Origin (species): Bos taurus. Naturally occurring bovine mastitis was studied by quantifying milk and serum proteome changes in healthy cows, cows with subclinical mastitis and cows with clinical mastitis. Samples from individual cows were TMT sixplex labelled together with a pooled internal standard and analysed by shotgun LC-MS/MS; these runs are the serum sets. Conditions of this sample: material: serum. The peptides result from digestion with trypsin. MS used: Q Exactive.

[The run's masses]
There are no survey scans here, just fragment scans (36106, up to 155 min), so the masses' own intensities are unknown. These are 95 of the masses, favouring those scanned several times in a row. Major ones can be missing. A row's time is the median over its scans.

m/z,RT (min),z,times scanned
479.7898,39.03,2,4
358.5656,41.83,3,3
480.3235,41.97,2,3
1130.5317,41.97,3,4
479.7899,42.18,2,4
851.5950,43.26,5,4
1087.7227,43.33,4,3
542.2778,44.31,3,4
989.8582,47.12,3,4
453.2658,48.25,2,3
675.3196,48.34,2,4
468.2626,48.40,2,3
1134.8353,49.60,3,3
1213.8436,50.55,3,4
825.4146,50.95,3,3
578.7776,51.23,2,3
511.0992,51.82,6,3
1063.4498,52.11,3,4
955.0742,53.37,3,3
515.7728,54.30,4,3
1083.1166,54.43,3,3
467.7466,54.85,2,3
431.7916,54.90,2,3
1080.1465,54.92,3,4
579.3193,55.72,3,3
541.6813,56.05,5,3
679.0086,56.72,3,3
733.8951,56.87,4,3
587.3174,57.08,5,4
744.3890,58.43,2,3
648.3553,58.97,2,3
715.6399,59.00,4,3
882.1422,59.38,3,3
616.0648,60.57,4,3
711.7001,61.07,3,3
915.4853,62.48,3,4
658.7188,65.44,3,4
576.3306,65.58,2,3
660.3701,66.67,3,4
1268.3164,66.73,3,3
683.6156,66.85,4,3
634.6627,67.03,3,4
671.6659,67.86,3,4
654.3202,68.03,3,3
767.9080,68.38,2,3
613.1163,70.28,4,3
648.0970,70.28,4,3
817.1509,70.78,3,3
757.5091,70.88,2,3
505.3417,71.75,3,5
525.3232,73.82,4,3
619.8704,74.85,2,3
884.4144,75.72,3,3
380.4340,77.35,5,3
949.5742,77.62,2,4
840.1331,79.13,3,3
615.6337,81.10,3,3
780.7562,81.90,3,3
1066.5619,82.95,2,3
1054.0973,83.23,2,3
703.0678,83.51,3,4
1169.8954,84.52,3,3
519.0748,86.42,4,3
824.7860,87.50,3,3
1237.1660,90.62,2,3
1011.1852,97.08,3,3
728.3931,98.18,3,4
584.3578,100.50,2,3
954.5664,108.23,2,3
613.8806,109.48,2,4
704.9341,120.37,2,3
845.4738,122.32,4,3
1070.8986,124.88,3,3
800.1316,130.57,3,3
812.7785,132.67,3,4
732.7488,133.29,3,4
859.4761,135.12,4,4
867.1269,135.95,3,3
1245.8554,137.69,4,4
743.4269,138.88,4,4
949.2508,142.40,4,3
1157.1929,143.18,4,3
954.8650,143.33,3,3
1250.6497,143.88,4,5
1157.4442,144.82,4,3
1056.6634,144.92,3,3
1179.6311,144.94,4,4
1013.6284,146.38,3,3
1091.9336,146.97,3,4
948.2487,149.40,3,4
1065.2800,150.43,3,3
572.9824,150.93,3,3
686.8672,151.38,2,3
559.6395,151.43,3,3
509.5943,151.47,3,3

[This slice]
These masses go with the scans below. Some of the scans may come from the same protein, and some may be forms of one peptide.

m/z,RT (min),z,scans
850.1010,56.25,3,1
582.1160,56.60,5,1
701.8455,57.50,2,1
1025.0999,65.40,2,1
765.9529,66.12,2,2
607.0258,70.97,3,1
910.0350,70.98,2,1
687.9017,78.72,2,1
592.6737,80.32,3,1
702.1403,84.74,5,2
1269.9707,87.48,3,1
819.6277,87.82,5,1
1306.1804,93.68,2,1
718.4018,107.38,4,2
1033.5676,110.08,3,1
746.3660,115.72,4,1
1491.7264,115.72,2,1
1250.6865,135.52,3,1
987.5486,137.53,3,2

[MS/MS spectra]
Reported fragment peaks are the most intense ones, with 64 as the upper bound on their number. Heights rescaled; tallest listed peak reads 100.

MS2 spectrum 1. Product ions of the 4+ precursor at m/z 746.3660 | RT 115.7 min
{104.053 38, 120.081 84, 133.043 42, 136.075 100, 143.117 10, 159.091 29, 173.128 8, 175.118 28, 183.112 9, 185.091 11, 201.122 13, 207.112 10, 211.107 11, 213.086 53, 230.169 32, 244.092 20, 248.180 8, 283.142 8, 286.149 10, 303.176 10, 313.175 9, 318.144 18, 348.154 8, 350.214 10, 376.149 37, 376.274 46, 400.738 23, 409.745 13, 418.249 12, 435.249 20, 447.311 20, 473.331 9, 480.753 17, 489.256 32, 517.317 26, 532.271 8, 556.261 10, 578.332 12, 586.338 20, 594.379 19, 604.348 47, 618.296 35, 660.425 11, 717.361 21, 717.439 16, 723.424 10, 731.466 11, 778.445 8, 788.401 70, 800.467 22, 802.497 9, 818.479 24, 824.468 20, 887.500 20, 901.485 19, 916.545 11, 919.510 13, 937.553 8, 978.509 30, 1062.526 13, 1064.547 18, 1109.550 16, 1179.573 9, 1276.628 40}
Suggested sequence: [TMT6plex]-STVSLTC[Carbamidomethyl]MVTSFYPDYIAVEWQR
Estimated probability: 90%
From: Ig-like domain-containing protein (A0A3Q1M3L6)
Identified fragments: [(136.075, "immonium Y"), (120.081, "immonium F"), (788.401, "y6"), (213.086, "internal PD"), (604.348, "b4"), (133.043, "immonium C(cam)"), (1276.628, "y10"), (104.053, "immonium M"), (376.149, "internal YPD"), (618.296, "y4"), (489.256, "y3"), (230.169, "whole tag"), (978.509, "b7"), (159.091, "immonium W"), (175.118, "y1"), (517.317, "b3"), (818.479, "b6"), (800.467, "b6-H2O"), (717.361, "y5"), (586.338, "b4-H2O"), (901.485, "y7"), (1064.547, "y8"), (1109.550, "b8"), (201.122, "internal TV"), (418.249, "b2"), (185.091, "internal PD-CO"), (303.176, "y2"), (286.149, "y2-NH3"), (183.112, "internal TV-H2O"), (1179.573, "y9"), (173.128, "internal TV-CO")]

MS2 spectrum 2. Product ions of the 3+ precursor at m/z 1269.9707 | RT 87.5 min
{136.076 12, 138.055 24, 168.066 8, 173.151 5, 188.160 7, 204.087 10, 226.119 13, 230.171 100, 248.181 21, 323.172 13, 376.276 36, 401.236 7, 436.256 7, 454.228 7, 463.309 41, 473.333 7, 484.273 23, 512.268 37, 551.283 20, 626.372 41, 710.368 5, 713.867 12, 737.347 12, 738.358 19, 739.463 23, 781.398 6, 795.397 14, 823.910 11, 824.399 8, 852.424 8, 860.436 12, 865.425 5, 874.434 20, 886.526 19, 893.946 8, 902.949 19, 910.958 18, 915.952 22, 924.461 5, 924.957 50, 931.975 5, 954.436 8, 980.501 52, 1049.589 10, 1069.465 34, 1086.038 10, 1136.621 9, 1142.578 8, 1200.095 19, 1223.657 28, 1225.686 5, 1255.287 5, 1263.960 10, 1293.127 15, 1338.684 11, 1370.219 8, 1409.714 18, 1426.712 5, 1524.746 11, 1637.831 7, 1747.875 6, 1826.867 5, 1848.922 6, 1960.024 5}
Suggested sequence: [TMT6plex]-NGQ[Ammonia-loss]PESEDK[TMT6plex]YGTTPPQLDADSSYFLYSK[TMT6plex]
Estimated probability: 65%
Other possibilities: [TMT6plex]-N[Ammonia-loss]GQPESEDK[TMT6plex]YGTTPPQLDADSSYFLYSK[TMT6plex] (10%); something else (25%)
From: Ig-like domain-containing protein (A0A3Q1M3L6), if the peptide is right
Identified fragments for the leading candidate: [(230.171, "whole tag"), (980.501, "y15²⁺"), (924.957, "b13²⁺"), (463.309, "y2"), (626.372, "y3"), (512.268, "b3"), (376.276, "y1"), (1069.465, "b8"), (1223.657, "y8"), (484.273, "a3"), (739.463, "y4"), (915.952, "b13-H2O²⁺"), (874.434, "b12²⁺"), (551.283, "internal PPQLD"), (738.358, "b5"), (886.526, "y5"), (1200.095, "b18²⁺"), (1409.714, "y10"), (1293.127, "b20²⁺"), (795.397, "b10²⁺"), (323.172, "internal PPQ"), (226.119, "internal PQ"), (136.076, "immonium Y"), (713.867, "b9²⁺"), (1524.746, "y11"), (823.910, "b11²⁺"), (1338.684, "y9"), (1086.038, "b16²⁺"), (1263.960, "precursor-H2O³⁺"), (1049.589, "y6"), (1136.621, "y7"), (1370.219, "y20²⁺"), (1142.578, "b17²⁺"), (954.436, "b7"), (401.236, "b2"), (454.228, "internal PQLD"), (1637.831, "y12"), (436.256, "internal PPQL"), (1848.922, "b13"), (865.425, "b12-H2O²⁺"), (1426.712, "b9"), (710.368, "a5"), (931.975, "y14²⁺")]

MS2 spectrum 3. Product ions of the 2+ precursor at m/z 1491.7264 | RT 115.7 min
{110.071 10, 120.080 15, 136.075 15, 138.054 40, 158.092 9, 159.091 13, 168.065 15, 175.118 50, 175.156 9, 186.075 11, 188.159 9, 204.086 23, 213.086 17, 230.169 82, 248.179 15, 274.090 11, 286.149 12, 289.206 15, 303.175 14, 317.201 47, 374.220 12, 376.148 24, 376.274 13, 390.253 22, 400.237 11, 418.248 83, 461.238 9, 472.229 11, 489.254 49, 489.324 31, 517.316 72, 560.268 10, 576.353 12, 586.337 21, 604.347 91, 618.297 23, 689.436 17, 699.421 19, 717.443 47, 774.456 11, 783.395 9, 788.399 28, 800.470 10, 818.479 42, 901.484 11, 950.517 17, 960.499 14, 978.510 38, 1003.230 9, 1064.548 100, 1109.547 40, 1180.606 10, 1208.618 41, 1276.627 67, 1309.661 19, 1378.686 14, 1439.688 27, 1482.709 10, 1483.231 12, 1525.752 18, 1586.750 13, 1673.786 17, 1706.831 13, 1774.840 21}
The same neutral mass as scan 1, at another charge and at about the same time. Shared peaks include that scan's y1, y2, y3, y4, y6, y7, y8 and y10.
Suggested sequence: [TMT6plex]-STVSLTC[Carbamidomethyl]MVTSFYPDYIAVEWQR
Estimated probability: 90%
From: Ig-like domain-containing protein (A0A3Q1M3L6)
Identified fragments: [(1064.548, "y8"), (604.347, "b4"), (418.248, "b2"), (230.169, "whole tag"), (517.316, "b3"), (1276.627, "y10"), (175.118, "y1"), (489.254, "y3"), (317.201, "b1"), (818.479, "b6"), (1208.618, "b9"), (1109.547, "b8"), (978.510, "b7"), (489.324, "a3"), (788.399, "y6"), (1439.688, "y11"), (376.148, "internal YPD"), (618.297, "y4"), (390.253, "a2"), (1774.840, "y14"), (586.337, "b4-H2O"), (699.421, "b5-H2O"), (1309.661, "b10"), (1525.752, "b12-H2O"), (213.086, "internal PD"), (1673.786, "y13"), (950.517, "a7"), (289.206, "a1"), (136.075, "immonium Y"), (120.080, "immonium F"), (1378.686, "b11-H2O"), (303.175, "y2"), (960.499, "b7-H2O"), (1706.831, "b13"), (159.091, "immonium W"), (1586.750, "y12"), (286.149, "y2-NH3"), (576.353, "a4"), (472.229, "y3-NH3"), (901.484, "y7"), (400.237, "b2-H2O"), (560.268, "internal PDYIA"), (1482.709, "precursor-H2O²⁺"), (800.470, "b6-H2O"), (158.092, "y1-NH3")]

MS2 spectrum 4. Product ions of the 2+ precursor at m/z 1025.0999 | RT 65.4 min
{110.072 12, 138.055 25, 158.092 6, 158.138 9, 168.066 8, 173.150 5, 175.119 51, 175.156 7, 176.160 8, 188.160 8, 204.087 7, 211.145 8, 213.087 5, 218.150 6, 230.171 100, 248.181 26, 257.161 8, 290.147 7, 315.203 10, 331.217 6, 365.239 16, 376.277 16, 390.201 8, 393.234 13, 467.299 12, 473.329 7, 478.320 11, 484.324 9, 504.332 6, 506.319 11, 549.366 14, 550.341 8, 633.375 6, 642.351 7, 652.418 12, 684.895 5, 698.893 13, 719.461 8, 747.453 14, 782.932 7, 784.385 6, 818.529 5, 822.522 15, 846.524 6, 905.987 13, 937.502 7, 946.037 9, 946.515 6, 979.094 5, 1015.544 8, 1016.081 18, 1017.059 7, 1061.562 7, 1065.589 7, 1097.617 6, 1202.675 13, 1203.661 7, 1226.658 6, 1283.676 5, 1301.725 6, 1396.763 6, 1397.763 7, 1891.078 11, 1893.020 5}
Suggested sequence: [TMT6plex]-C[Carbamidomethyl]K[TMT6plex]VHNEGLPAPIVR isolated at M+1
Estimated probability: 99%
From: Ig-like domain-containing protein (A0A3Q1M3L6)
Identified fragments: [(230.171, "whole tag"), (175.119, "y1"), (1016.081, "precursor-NH3²⁺"), (822.522, "y8"), (747.453, "b2"), (698.893, "b8²⁺"), (1202.675, "y11"), (652.418, "y6"), (467.299, "y4-NH3"), (110.072, "immonium H"), (484.324, "y4"), (719.461, "a2"), (390.201, "b1"), (257.161, "y2-NH3"), (782.932, "b10²⁺"), (642.351, "b7²⁺"), (1065.589, "y10"), (1397.763, "b8 iso1"), (1226.658, "b6"), (1097.617, "b5"), (158.092, "y1-NH3"), (1396.763, "b8"), (846.524, "b3"), (1301.725, "y12"), (1283.676, "b7"), (818.529, "a3")]

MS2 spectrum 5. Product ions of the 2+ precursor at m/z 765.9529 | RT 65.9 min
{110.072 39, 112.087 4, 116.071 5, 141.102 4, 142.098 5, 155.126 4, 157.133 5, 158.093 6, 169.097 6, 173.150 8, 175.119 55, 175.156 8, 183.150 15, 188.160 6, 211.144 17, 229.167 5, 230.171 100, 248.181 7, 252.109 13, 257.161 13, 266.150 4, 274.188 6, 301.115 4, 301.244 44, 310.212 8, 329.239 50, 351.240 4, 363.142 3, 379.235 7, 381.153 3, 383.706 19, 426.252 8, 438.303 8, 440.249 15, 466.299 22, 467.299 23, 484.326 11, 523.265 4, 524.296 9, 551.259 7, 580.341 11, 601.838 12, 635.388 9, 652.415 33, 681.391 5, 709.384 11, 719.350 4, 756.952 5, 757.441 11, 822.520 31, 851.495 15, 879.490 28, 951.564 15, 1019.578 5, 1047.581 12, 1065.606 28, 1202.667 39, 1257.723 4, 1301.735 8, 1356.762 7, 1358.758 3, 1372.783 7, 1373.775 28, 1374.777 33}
Suggested sequence: [TMT6plex]-VHNEGLPAPIVR
Estimated probability: 99%
From: Ig-like domain-containing protein (A0A3Q1M3L6)
Identified fragments: [(230.171, "whole tag"), (175.119, "y1"), (329.239, "b1"), (301.244, "a1"), (110.072, "immonium H"), (1202.667, "y11"), (652.415, "y6"), (822.520, "y8"), (879.490, "b6"), (1065.606, "y10"), (467.299, "y4-NH3"), (466.299, "b2"), (211.144, "internal LP"), (183.150, "internal LP-CO"), (951.564, "y9"), (440.249, "b6²⁺"), (851.495, "a6"), (252.109, "internal HN"), (257.161, "y2-NH3"), (1047.581, "b8"), (601.838, "y11²⁺"), (484.326, "y4"), (709.384, "b4"), (580.341, "b3"), (757.441, "precursor-NH3²⁺"), (635.388, "y6-NH3"), (524.296, "b8²⁺"), (438.303, "a2"), (310.212, "internal PIV"), (379.235, "internal LPAP"), (274.188, "y2"), (158.093, "y1-NH3"), (169.097, "internal PA"), (681.391, "a4"), (756.952, "precursor-H2O²⁺"), (301.115, "internal NEG"), (266.150, "internal PAP"), (141.102, "internal PA-CO"), (112.087, "immonium R-NH3"), (1257.723, "b10"), (363.142, "internal HNE-H2O"), (381.153, "internal HNE")]

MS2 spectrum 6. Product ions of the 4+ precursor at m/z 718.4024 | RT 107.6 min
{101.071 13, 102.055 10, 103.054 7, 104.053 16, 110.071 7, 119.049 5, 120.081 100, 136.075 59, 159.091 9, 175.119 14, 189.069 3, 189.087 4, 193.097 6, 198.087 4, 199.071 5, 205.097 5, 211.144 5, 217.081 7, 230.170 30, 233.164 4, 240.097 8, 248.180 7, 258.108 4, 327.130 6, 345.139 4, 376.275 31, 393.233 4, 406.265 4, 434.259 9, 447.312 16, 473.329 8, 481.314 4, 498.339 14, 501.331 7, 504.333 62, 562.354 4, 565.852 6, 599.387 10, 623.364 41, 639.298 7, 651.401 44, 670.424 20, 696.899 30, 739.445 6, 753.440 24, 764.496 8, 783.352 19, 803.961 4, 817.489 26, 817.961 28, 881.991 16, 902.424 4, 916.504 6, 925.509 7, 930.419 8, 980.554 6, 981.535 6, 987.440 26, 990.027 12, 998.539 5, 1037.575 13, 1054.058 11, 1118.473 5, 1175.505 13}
Suggested sequence: [TMT6plex]-GFPIK[TMT6plex]EDFLEQSEQLFGAK[TMT6plex]
Estimated probability: 99%
From: Alpha-2-antiplasmin (SERPINF2, P28800)
Identified fragments: [(120.081, "immonium F"), (504.333, "y3"), (651.401, "y4"), (623.364, "b7²⁺"), (376.275, "y1"), (230.170, "whole tag"), (696.899, "b8²⁺"), (817.961, "b10²⁺"), (753.440, "b9²⁺"), (881.991, "b11²⁺"), (447.312, "y2"), (101.071, "immonium Q"), (990.027, "b13²⁺"), (1054.058, "b14²⁺"), (102.055, "immonium E"), (434.259, "b2"), (240.097, "internal EQ-H2O"), (217.081, "internal SE"), (925.509, "b12²⁺"), (501.331, "b5²⁺"), (327.130, "internal EQS-H2O"), (565.852, "b6²⁺"), (916.504, "b12-H2O²⁺"), (199.071, "internal SE-H2O"), (205.097, "internal FG"), (211.144, "internal PI"), (189.087, "internal SE-CO"), (345.139, "internal EQS"), (258.108, "internal EQ"), (406.265, "a2")]

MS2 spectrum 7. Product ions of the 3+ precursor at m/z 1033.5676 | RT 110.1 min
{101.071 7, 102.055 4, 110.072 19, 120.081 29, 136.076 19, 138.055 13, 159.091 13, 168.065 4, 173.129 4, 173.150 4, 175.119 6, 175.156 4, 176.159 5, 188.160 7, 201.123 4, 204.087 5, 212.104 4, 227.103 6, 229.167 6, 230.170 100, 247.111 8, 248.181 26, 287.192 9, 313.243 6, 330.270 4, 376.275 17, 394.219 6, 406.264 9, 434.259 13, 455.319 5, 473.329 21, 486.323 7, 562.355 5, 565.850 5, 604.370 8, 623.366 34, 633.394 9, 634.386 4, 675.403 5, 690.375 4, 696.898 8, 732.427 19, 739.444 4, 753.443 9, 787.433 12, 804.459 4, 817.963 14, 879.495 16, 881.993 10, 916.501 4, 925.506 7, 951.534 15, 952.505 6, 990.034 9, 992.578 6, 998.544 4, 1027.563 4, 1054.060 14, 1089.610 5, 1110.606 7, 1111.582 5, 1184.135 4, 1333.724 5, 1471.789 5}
Against scan 6, this peptide measures about 228.10 Da heavier. Recurring here: scan 6's b7²⁺, b8²⁺, b9²⁺, b10²⁺, b11²⁺, b12²⁺, b13²⁺ and b14²⁺. Moved by the same mass: that scan's y1 to 604.370 (y3 here), y2 to 675.403 (y4 here), y3 to 732.427 (y5 here), y4 to 879.495 (y6 here).
Suggested sequence: [TMT6plex]-GFPIK[TMT6plex]EDFLEQSEQLFGAK[TMT6plex]PM
Estimated probability: 99%
From: Alpha-2-antiplasmin (SERPINF2, P28800)
Identified fragments: [(230.170, "whole tag"), (623.366, "b7²⁺"), (120.081, "immonium F"), (732.427, "y5"), (879.495, "y6"), (817.963, "b10²⁺"), (1054.060, "b14²⁺"), (434.259, "b2"), (881.993, "b11²⁺"), (287.192, "b1"), (990.034, "b13²⁺"), (406.264, "a2"), (633.394, "internal FGAK[TMT6plex]"), (753.443, "b9²⁺"), (696.898, "b8²⁺"), (604.370, "y3"), (247.111, "y2"), (1110.606, "b15²⁺"), (486.323, "internal GAK[TMT6plex]"), (101.071, "immonium Q"), (925.506, "b12²⁺"), (992.578, "y7"), (675.403, "y4"), (565.850, "b6²⁺"), (102.055, "immonium E"), (1027.563, "precursor-H2O³⁺"), (1184.135, "b16²⁺"), (916.501, "b12-H2O²⁺")]

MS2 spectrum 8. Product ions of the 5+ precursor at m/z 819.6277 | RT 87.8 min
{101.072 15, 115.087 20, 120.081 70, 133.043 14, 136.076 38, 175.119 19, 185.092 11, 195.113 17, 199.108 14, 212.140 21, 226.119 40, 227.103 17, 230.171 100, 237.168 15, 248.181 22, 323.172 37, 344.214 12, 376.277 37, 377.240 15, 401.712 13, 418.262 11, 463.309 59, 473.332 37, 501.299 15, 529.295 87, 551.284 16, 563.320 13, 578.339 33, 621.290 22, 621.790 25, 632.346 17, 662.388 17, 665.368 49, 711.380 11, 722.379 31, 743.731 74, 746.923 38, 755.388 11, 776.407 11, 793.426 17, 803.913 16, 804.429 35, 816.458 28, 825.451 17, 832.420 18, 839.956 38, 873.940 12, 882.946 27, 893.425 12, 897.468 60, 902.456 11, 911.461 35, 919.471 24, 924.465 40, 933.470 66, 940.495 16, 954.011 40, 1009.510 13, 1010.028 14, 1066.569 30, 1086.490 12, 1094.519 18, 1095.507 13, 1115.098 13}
Suggested sequence: [TMT6plex]-NGQPESEDK[TMT6plex]YGTTPPQLDADSSYFLYSK[TMT6plex]LR
Estimated probability: 99%
From: Ig-like domain-containing protein (A0A3Q1M3L6)
Identified fragments: [(230.171, "whole tag"), (529.295, "b3"), (743.731, "y17³⁺"), (120.081, "immonium F"), (933.470, "b13²⁺"), (897.468, "y13²⁺"), (954.011, "y14²⁺"), (226.119, "internal QP"), (924.465, "b13-H2O²⁺"), (839.956, "y12²⁺"), (136.076, "immonium Y"), (746.923, "y10²⁺"), (323.172, "internal PPQ"), (722.379, "b9²⁺"), (1066.569, "y16²⁺"), (882.946, "b12²⁺"), (175.119, "y1"), (832.420, "b11²⁺"), (227.103, "internal PE"), (195.113, "internal PP"), (803.913, "b10²⁺"), (551.284, "internal PPQLD"), (101.072, "immonium Q"), (501.299, "a3"), (199.108, "internal TP"), (1115.098, "y17²⁺"), (344.214, "b1"), (1086.490, "b8"), (873.940, "b12-H2O²⁺"), (755.388, "b5"), (711.380, "y16³⁺")]

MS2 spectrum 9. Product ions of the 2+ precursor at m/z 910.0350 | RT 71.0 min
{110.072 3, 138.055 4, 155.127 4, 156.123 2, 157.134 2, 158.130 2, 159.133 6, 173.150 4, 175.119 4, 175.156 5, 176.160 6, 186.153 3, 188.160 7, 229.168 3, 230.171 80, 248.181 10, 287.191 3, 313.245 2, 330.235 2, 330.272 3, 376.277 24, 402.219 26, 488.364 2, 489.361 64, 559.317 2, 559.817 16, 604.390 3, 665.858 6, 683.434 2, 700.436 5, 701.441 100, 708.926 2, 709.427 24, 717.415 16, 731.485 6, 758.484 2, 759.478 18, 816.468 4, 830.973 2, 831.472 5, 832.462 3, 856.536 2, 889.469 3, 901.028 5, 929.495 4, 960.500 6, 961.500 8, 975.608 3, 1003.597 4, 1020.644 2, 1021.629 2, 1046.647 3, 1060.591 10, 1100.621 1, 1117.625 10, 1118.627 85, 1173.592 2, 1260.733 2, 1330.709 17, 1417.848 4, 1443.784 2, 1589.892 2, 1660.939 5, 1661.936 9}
Suggested sequence: [TMT6plex]-GDK[TMT6plex]PFDPDLK[TMT6plex]
Estimated probability: 99%
From: Alpha-2-antiplasmin (SERPINF2, P28800)
Identified fragments: [(701.441, "y4"), (1118.627, "b6"), (230.171, "whole tag"), (489.361, "y2"), (402.219, "b2"), (709.427, "y8²⁺"), (376.277, "y1"), (759.478, "b3"), (1330.709, "b8"), (717.415, "internal DK[TMT6plex]PF"), (559.817, "b6²⁺"), (1060.591, "y7"), (731.485, "a3"), (665.858, "b8²⁺"), (901.028, "precursor-H2O²⁺"), (1003.597, "b5"), (1417.848, "y8"), (816.468, "y5"), (975.608, "a5"), (604.390, "y3"), (287.191, "b1"), (1443.784, "b9"), (856.536, "b4"), (683.434, "y4-H2O"), (1100.621, "b6-H2O")]

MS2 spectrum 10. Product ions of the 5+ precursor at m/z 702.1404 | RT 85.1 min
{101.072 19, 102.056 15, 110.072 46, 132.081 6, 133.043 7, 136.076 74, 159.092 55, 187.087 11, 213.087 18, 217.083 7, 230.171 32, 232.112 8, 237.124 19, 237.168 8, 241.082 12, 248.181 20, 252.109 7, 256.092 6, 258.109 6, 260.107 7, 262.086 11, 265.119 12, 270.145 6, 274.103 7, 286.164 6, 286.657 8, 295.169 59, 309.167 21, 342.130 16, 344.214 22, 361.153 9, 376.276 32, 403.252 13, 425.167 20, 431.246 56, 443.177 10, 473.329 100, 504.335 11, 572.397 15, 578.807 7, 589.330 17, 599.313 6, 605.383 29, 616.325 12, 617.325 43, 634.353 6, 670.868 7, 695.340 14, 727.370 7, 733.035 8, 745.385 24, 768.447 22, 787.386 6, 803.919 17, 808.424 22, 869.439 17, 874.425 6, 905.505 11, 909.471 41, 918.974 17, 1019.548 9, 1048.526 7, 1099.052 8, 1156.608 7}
Suggested sequence: [TMT6plex]-NSWQEGDTYTC[Carbamidomethyl]VVMHEALHNHYTQK[TMT6plex]
Estimated probability: 99%
From: Ig-like domain-containing protein (A0A3Q1M3L6)
Identified fragments: [(136.076, "immonium Y"), (431.246, "b2"), (159.092, "immonium W"), (110.072, "immonium H"), (617.325, "b3"), (376.276, "y1"), (230.171, "whole tag"), (605.383, "y3"), (745.385, "b4"), (344.214, "b1"), (768.447, "y4"), (101.072, "immonium Q"), (237.124, "internal TY-CO"), (589.330, "a3"), (869.439, "y12²⁺"), (803.919, "y11²⁺"), (918.974, "y13²⁺"), (102.056, "immonium E"), (403.252, "a2"), (265.119, "internal TY"), (262.086, "internal TC[Carbamidomethyl]"), (905.505, "y5"), (504.335, "y2"), (1019.548, "y6"), (361.153, "internal TC[Carbamidomethyl]V"), (733.035, "y16³⁺"), (232.112, "internal C[Carbamidomethyl]V-CO"), (1099.052, "y16²⁺"), (1156.608, "y7"), (1048.526, "y15²⁺"), (578.807, "y7²⁺"), (252.109, "internal HN"), (670.868, "y9²⁺"), (260.107, "internal C[Carbamidomethyl]V"), (133.043, "immonium C(cam)"), (274.103, "internal GDT"), (217.083, "internal DT"), (727.370, "b4-H2O"), (258.109, "internal QE"), (787.386, "y17³⁺"), (256.092, "internal GDT-H2O"), (599.313, "b3-H2O"), (874.425, "b5")]

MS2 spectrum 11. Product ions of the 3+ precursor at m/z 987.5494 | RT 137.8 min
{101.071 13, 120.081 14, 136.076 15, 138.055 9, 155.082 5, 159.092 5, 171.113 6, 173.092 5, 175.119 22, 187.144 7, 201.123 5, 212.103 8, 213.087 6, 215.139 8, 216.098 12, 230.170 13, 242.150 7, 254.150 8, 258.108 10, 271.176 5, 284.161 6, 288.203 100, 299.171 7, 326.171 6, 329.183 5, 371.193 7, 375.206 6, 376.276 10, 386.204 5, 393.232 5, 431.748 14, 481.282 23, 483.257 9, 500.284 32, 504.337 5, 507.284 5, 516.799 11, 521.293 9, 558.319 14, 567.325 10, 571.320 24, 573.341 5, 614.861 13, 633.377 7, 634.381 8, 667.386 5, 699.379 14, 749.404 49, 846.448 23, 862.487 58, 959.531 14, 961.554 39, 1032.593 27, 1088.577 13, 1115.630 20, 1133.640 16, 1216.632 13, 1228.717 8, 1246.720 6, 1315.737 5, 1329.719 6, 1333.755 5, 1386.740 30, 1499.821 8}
Suggested sequence: [TMT6plex]-YQLDLVATLSQLGLQELFQAPDLR
Estimated probability: 99%
From: Alpha-2-antiplasmin (SERPINF2, P28800)
Identified fragments: [(288.203, "y2"), (862.487, "b5"), (749.404, "b4"), (961.554, "b6"), (500.284, "y4"), (1386.740, "y12"), (1032.593, "b7"), (571.320, "y5"), (846.448, "y7"), (175.119, "y1"), (1115.630, "b8-H2O"), (1133.640, "b8"), (136.076, "immonium Y"), (959.531, "y8"), (120.081, "immonium F"), (699.379, "y6"), (230.170, "whole tag"), (1088.577, "y9"), (101.071, "immonium Q"), (1216.632, "y10"), (216.098, "internal SQ"), (258.108, "internal QE"), (521.293, "b2"), (483.257, "y4-NH3"), (634.381, "b3"), (1228.717, "b9-H2O"), (1499.821, "y13"), (215.139, "internal TL"), (299.171, "internal QLG"), (187.144, "internal TL-CO"), (242.150, "internal QL"), (371.193, "internal LQE"), (171.113, "internal VA"), (213.087, "internal PD"), (1246.720, "b9"), (1329.719, "y11"), (326.171, "internal PDL"), (1333.755, "b10"), (271.176, "y2-NH3"), (393.232, "b1"), (329.183, "internal LSQ"), (173.092, "internal AT"), (386.204, "y3-NH3"), (1315.737, "b10-H2O"), (155.082, "internal AT-H2O"), (201.123, "internal LS")]

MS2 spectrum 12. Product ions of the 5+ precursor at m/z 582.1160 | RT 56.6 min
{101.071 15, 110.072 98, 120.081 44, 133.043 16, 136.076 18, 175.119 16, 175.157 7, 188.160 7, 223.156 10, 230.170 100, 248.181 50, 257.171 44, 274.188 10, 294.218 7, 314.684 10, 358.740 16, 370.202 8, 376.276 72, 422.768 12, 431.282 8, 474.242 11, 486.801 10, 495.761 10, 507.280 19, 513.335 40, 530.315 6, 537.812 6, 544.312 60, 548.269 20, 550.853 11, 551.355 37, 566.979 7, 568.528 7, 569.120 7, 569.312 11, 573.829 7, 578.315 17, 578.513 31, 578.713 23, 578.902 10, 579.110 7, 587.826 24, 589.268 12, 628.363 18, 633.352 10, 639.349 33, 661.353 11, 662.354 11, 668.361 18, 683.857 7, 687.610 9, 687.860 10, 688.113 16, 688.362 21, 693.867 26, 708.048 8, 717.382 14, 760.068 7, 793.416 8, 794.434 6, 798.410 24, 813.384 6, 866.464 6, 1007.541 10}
Suggested sequence: [TMT6plex]-K[TMT6plex]EQQDSPDGK[TMT6plex]DSFQDHK[TMT6plex] isolated at M+1
Estimated probability: 99%
From: Alpha-2-antiplasmin (SERPINF2, P28800)
Identified fragments: [(230.170, "whole tag"), (110.072, "immonium H"), (376.276, "y1"), (544.312, "b5²⁺"), (257.171, "y2²⁺"), (120.081, "immonium F"), (513.335, "y2"), (639.349, "b11³⁺"), (578.513, "precursor-NH3⁵⁺"), (693.867, "b8²⁺"), (587.826, "b6²⁺"), (798.410, "b15³⁺"), (578.713, "precursor-NH3⁵⁺ iso1"), (507.280, "y9³⁺"), (668.361, "b12³⁺"), (628.363, "y3"), (578.315, "precursor-H2O⁵⁺"), (358.740, "b2²⁺"), (101.071, "immonium Q"), (717.382, "b13³⁺"), (422.768, "b3²⁺"), (486.801, "b4²⁺"), (495.761, "y6²⁺"), (314.684, "y3²⁺"), (370.202, "y4-NH3²⁺"), (760.068, "b14³⁺"), (294.218, "b1²⁺"), (530.315, "internal DGK[TMT6plex]"), (866.464, "y11²⁺")]

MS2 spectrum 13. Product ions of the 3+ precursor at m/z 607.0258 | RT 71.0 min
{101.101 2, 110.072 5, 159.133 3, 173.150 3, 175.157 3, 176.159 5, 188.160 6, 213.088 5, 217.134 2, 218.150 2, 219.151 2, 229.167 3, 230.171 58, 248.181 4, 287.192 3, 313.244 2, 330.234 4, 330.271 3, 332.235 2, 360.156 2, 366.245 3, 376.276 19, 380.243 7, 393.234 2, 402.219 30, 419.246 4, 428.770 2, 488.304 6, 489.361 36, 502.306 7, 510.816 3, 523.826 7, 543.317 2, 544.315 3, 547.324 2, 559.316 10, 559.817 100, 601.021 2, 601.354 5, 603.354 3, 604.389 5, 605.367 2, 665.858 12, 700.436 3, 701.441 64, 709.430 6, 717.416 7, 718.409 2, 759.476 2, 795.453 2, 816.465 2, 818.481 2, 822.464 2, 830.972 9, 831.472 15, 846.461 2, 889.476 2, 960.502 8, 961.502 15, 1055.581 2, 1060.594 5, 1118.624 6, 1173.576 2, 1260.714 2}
The same neutral mass as scan 9, at another charge and at about the same time. Shared peaks include scan 9's b8²⁺, y1, y2, y3, y4, y5, y7 and y8²⁺.
Suggested sequence: [TMT6plex]-GDK[TMT6plex]PFDPDLK[TMT6plex]
Estimated probability: 99%
From: Alpha-2-antiplasmin (SERPINF2, P28800)
Identified fragments: [(559.817, "b6²⁺"), (701.441, "y4"), (230.171, "whole tag"), (489.361, "y2"), (402.219, "b2"), (376.276, "y1"), (665.858, "b8²⁺"), (717.416, "internal DK[TMT6plex]PF"), (380.243, "b3²⁺"), (502.306, "b5²⁺"), (709.430, "y8²⁺"), (1118.624, "b6"), (213.088, "internal DP"), (1060.594, "y7"), (601.354, "precursor-NH3³⁺"), (604.389, "y3"), (287.192, "b1"), (428.770, "b4²⁺"), (360.156, "internal PFD"), (816.465, "y5"), (601.021, "precursor-H2O³⁺"), (759.476, "b3")]

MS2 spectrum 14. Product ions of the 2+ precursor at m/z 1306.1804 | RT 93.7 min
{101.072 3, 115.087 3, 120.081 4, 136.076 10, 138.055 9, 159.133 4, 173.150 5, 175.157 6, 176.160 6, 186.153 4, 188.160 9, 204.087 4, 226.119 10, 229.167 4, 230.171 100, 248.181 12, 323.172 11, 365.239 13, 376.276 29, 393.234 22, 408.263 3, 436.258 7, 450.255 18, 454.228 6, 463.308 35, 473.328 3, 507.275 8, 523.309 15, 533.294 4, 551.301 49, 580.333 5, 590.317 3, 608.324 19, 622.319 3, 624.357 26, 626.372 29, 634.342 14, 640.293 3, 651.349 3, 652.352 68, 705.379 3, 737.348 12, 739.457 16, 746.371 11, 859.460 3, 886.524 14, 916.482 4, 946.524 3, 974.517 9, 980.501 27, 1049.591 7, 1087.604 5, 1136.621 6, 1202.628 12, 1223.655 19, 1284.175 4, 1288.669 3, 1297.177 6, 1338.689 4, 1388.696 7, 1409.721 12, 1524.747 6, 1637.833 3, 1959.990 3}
Suggested sequence: [TMT6plex]-YGTTPPQLDADSSYFLYSK[TMT6plex]
Estimated probability: 90%
From: Ig-like domain-containing protein (A0A3Q1M3L6)
Identified fragments: [(230.171, "whole tag"), (652.352, "b4"), (551.301, "b3"), (463.308, "y2"), (626.372, "y3"), (376.276, "y1"), (980.501, "y15²⁺"), (624.357, "a4"), (393.234, "b1"), (1223.655, "y8"), (450.255, "b2"), (739.457, "y4"), (523.309, "a3"), (634.342, "b4-H2O"), (886.524, "y5"), (365.239, "a1"), (1409.721, "y10"), (1202.628, "b9"), (323.172, "internal PPQ"), (226.119, "internal PQ"), (136.076, "immonium Y"), (974.517, "b7"), (1388.696, "b11"), (436.258, "internal PPQL"), (1049.591, "y6"), (1297.177, "precursor-H2O²⁺"), (1524.747, "y11"), (454.228, "internal PQLD"), (1136.621, "y7"), (1087.604, "b8"), (533.294, "b3-H2O"), (1338.689, "y9"), (120.081, "immonium F"), (1637.833, "y12"), (1959.990, "y15"), (101.072, "immonium Q"), (946.524, "a7"), (622.319, "internal PPQLDA"), (640.293, "internal PQLDAD")]

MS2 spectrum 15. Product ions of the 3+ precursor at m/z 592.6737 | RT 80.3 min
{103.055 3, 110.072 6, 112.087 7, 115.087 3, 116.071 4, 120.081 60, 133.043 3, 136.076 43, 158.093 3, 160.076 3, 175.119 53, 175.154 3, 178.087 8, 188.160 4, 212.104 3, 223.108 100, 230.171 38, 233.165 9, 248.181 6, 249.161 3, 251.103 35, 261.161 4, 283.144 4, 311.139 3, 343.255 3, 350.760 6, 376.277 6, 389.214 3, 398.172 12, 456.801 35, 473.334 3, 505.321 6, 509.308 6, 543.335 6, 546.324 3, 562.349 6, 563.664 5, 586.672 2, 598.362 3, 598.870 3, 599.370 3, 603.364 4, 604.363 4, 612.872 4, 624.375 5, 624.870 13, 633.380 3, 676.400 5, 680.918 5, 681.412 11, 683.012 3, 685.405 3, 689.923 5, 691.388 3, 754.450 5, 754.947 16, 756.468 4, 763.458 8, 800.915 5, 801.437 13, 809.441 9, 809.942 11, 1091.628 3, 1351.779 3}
Suggested sequence: SYFLYSK[TMT6plex]LRVDR
Estimated probability: 50%
Other possibilities: something else (50%)
From: Ig-like domain-containing protein (A0A3Q1M3L6), if the peptide is right
Identified fragments: [(223.108, "a2"), (120.081, "immonium F"), (175.119, "y1"), (136.076, "immonium Y"), (230.171, "whole tag"), (251.103, "b2"), (754.947, "y10-NH3²⁺"), (624.870, "y8-NH3²⁺"), (398.172, "b3"), (681.412, "y9-NH3²⁺"), (233.165, "internal FL-CO"), (763.458, "y10²⁺"), (112.087, "immonium R-NH3"), (509.308, "y10³⁺"), (543.335, "y7-NH3²⁺"), (680.918, "y9-H2O²⁺"), (624.375, "y8-H2O²⁺"), (754.450, "y10-H2O²⁺"), (689.923, "y9²⁺"), (563.664, "y11³⁺"), (283.144, "internal YF-CO"), (261.161, "internal FL"), (158.093, "y1-NH3"), (311.139, "internal YF"), (389.214, "y3"), (633.380, "y8²⁺"), (586.672, "precursor-H2O³⁺")]

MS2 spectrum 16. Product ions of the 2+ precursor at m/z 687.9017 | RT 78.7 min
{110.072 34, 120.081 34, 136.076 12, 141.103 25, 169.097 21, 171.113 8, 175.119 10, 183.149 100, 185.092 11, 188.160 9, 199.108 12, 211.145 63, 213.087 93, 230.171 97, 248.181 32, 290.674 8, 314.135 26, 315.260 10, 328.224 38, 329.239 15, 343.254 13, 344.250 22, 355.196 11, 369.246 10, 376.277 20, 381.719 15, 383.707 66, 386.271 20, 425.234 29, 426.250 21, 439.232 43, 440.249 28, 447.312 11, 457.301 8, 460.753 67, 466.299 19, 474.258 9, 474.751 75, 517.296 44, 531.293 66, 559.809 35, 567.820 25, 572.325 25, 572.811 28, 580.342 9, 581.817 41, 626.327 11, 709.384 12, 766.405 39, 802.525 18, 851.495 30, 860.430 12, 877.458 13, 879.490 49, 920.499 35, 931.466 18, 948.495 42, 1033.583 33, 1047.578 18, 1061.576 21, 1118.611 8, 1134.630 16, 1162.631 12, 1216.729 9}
Against scan 5, this peptide measures about 156.10 Da lighter. The peaks in common include that scan's b1, b2, b3, b4, b6, b6²⁺ and b8. Shifted by that mass: that scan's y4 to 328.224 (y3 here).
Suggested sequence: [TMT6plex]-VHNEGLPAPIV
Estimated probability: 99%
From: Ig-like domain-containing protein (A0A3Q1M3L6)
Identified fragments: [(230.171, "whole tag"), (383.707, "b5²⁺"), (879.490, "b6"), (766.405, "b5"), (328.224, "y3"), (110.072, "immonium H"), (851.495, "a6"), (440.249, "b6²⁺"), (466.299, "b2"), (1047.578, "b8"), (329.239, "b1"), (709.384, "b4"), (580.342, "b3")]

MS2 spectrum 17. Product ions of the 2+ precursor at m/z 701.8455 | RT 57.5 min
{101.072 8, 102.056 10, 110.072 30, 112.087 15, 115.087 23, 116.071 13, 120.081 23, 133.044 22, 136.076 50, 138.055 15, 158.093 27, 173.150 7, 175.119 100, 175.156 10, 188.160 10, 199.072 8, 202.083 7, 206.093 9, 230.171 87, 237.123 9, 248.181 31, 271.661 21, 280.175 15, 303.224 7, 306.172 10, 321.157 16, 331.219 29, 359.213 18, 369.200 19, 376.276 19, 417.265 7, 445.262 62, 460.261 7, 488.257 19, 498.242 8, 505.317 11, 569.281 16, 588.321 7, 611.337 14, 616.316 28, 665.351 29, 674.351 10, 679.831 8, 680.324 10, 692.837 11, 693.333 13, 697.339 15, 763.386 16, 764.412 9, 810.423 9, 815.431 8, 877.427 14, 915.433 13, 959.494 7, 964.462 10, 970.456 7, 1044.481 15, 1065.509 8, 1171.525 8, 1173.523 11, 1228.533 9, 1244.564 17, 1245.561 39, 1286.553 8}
Suggested sequence: [TMT6plex]-EEQFNSTYR
Estimated probability: 99%
From: Ig-like domain-containing protein (A0A3Q1M3L6)
Identified fragments: [(175.119, "y1"), (230.171, "whole tag"), (136.076, "immonium Y"), (331.219, "a1"), (616.316, "b3"), (158.093, "y1-NH3"), (120.081, "immonium F"), (488.257, "b2"), (359.213, "b1"), (763.386, "b4"), (321.157, "y2-NH3"), (112.087, "immonium R-NH3"), (1044.481, "y8"), (877.427, "b5"), (915.433, "y7"), (693.333, "precursor-NH3²⁺"), (692.837, "precursor-H2O²⁺"), (964.462, "b6"), (102.056, "immonium E"), (1065.509, "b7"), (101.072, "immonium Q"), (588.321, "a3"), (460.261, "a2")]

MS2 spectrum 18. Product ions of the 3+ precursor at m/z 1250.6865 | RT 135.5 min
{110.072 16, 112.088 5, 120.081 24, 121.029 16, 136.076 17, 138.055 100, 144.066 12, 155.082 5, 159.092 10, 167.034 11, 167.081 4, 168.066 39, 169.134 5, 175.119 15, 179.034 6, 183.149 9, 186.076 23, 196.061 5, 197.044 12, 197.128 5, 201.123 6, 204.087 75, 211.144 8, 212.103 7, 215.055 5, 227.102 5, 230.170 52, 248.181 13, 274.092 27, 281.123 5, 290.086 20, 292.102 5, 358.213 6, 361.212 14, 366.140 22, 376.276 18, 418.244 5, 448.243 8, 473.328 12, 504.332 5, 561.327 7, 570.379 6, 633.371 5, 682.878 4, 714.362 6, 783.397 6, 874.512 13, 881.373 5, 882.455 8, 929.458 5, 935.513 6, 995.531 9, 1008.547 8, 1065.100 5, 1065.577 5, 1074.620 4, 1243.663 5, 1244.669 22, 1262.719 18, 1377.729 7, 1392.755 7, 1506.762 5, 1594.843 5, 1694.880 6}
Suggested sequence: [TMT6plex]-MSLSSFIVNRPFLFFILEDSTSLPLFVGSVR isolated at M+2
Estimated probability: 98%
From: Alpha-2-antiplasmin (SERPINF2, P28800)
Identified fragments: [(230.170, "whole tag"), (120.081, "immonium F"), (1262.719, "y12"), (175.119, "y1"), (361.212, "b1"), (874.512, "y8"), (995.531, "b7"), (1008.547, "b15²⁺"), (448.243, "b2"), (882.455, "b6"), (561.327, "b3"), (1377.729, "y13"), (1243.663, "b19²⁺"), (112.088, "immonium R-NH3"), (1506.762, "y14"), (1065.100, "b16²⁺"), (418.244, "y4"), (1074.620, "y10"), (682.878, "b10²⁺")]

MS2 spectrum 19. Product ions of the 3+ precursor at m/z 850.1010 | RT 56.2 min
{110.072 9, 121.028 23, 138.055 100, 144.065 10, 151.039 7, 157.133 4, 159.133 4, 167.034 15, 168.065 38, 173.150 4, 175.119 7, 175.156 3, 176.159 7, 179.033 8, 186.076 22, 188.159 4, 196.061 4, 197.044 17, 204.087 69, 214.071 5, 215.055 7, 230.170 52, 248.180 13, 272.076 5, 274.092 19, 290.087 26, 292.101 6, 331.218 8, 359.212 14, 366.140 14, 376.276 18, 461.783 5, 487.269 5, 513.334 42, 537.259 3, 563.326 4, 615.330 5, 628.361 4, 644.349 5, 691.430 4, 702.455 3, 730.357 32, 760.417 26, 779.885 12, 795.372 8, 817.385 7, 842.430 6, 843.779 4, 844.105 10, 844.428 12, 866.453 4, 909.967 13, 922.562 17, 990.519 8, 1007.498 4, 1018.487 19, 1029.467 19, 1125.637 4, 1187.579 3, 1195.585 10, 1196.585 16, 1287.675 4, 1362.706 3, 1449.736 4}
Suggested sequence: [TMT6plex]-EQQDSPDGK[TMT6plex]DSFQDHK[TMT6plex]
Estimated probability: 99%
From: Alpha-2-antiplasmin (SERPINF2, P28800)
Identified fragments: [(230.170, "whole tag"), (513.334, "y2"), (730.357, "b4"), (760.417, "y9²⁺"), (1018.487, "b14²⁺"), (1029.467, "b7"), (376.276, "y1"), (359.212, "b1"), (909.967, "y12²⁺"), (844.428, "precursor-NH3³⁺"), (779.885, "b10²⁺"), (844.105, "precursor-H2O³⁺"), (110.072, "immonium H"), (990.519, "y6"), (331.218, "a1"), (817.385, "b5"), (487.269, "b2"), (615.330, "b3"), (628.361, "y3"), (866.453, "y11²⁺")]

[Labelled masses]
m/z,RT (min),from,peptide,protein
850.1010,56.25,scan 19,[TMT6plex]-EQQDSPDGK[TMT6plex]DSFQDHK[TMT6plex],SERPINF2
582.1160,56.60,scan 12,[TMT6plex]-K[TMT6plex]EQQDSPDGK[TMT6plex]DSFQDHK[TMT6plex] isolated at M+1,SERPINF2
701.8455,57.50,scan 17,[TMT6plex]-EEQFNSTYR,Ig-like domain-containing protein (A0A3Q1M3L6)
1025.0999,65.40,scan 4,[TMT6plex]-C[Carbamidomethyl]K[TMT6plex]VHNEGLPAPIVR isolated at M+1,Ig-like domain-containing protein (A0A3Q1M3L6)
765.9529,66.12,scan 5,[TMT6plex]-VHNEGLPAPIVR,Ig-like domain-containing protein (A0A3Q1M3L6)
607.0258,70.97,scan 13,[TMT6plex]-GDK[TMT6plex]PFDPDLK[TMT6plex],SERPINF2
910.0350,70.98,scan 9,[TMT6plex]-GDK[TMT6plex]PFDPDLK[TMT6plex],SERPINF2
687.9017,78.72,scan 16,[TMT6plex]-VHNEGLPAPIV,Ig-like domain-containing protein (A0A3Q1M3L6)
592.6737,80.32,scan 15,SYFLYSK[TMT6plex]LRVDR (uncertain),"Ig-like domain-containing protein (A0A3Q1M3L6), if the peptide is right"
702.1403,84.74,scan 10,[TMT6plex]-NSWQEGDTYTC[Carbamidomethyl]VVMHEALHNHYTQK[TMT6plex],Ig-like domain-containing protein (A0A3Q1M3L6)
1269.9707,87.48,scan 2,[TMT6plex]-NGQ[Ammonia-loss]PESEDK[TMT6plex]YGTTPPQLDADSSYFLYSK[TMT6plex] (uncertain),"Ig-like domain-containing protein (A0A3Q1M3L6), if the peptide is right"
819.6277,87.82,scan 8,[TMT6plex]-NGQPESEDK[TMT6plex]YGTTPPQLDADSSYFLYSK[TMT6plex]LR,Ig-like domain-containing protein (A0A3Q1M3L6)
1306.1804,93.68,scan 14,[TMT6plex]-YGTTPPQLDADSSYFLYSK[TMT6plex],Ig-like domain-containing protein (A0A3Q1M3L6)
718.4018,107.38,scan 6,[TMT6plex]-GFPIK[TMT6plex]EDFLEQSEQLFGAK[TMT6plex],SERPINF2
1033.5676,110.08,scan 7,[TMT6plex]-GFPIK[TMT6plex]EDFLEQSEQLFGAK[TMT6plex]PM,SERPINF2
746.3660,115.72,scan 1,[TMT6plex]-STVSLTC[Carbamidomethyl]MVTSFYPDYIAVEWQR,Ig-like domain-containing protein (A0A3Q1M3L6)
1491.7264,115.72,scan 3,[TMT6plex]-STVSLTC[Carbamidomethyl]MVTSFYPDYIAVEWQR,Ig-like domain-containing protein (A0A3Q1M3L6)
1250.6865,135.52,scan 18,[TMT6plex]-MSLSSFIVNRPFLFFILEDSTSLPLFVGSVR isolated at M+2,SERPINF2
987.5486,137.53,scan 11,[TMT6plex]-YQLDLVATLSQLGLQELFQAPDLR,SERPINF2

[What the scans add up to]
- Scans 1, 3, 4, 5, 8, 10, 14, 16 and 17: 8 peptides of Ig-like domain-containing protein (A0A3Q1M3L6). These scans cover residues 199-207, 227-240, 267-319 and 323-347 of its 425 residues. Scans 2 and 15 may belong here too.
- Scans 6, 7, 9, 11, 12, 13, 18 and 19: 7 peptides of Alpha-2-antiplasmin (SERPINF2, P28800). These scans cover residues 172-192, 344-367, 405-435, 446-462 and 467-476 of its 492 residues.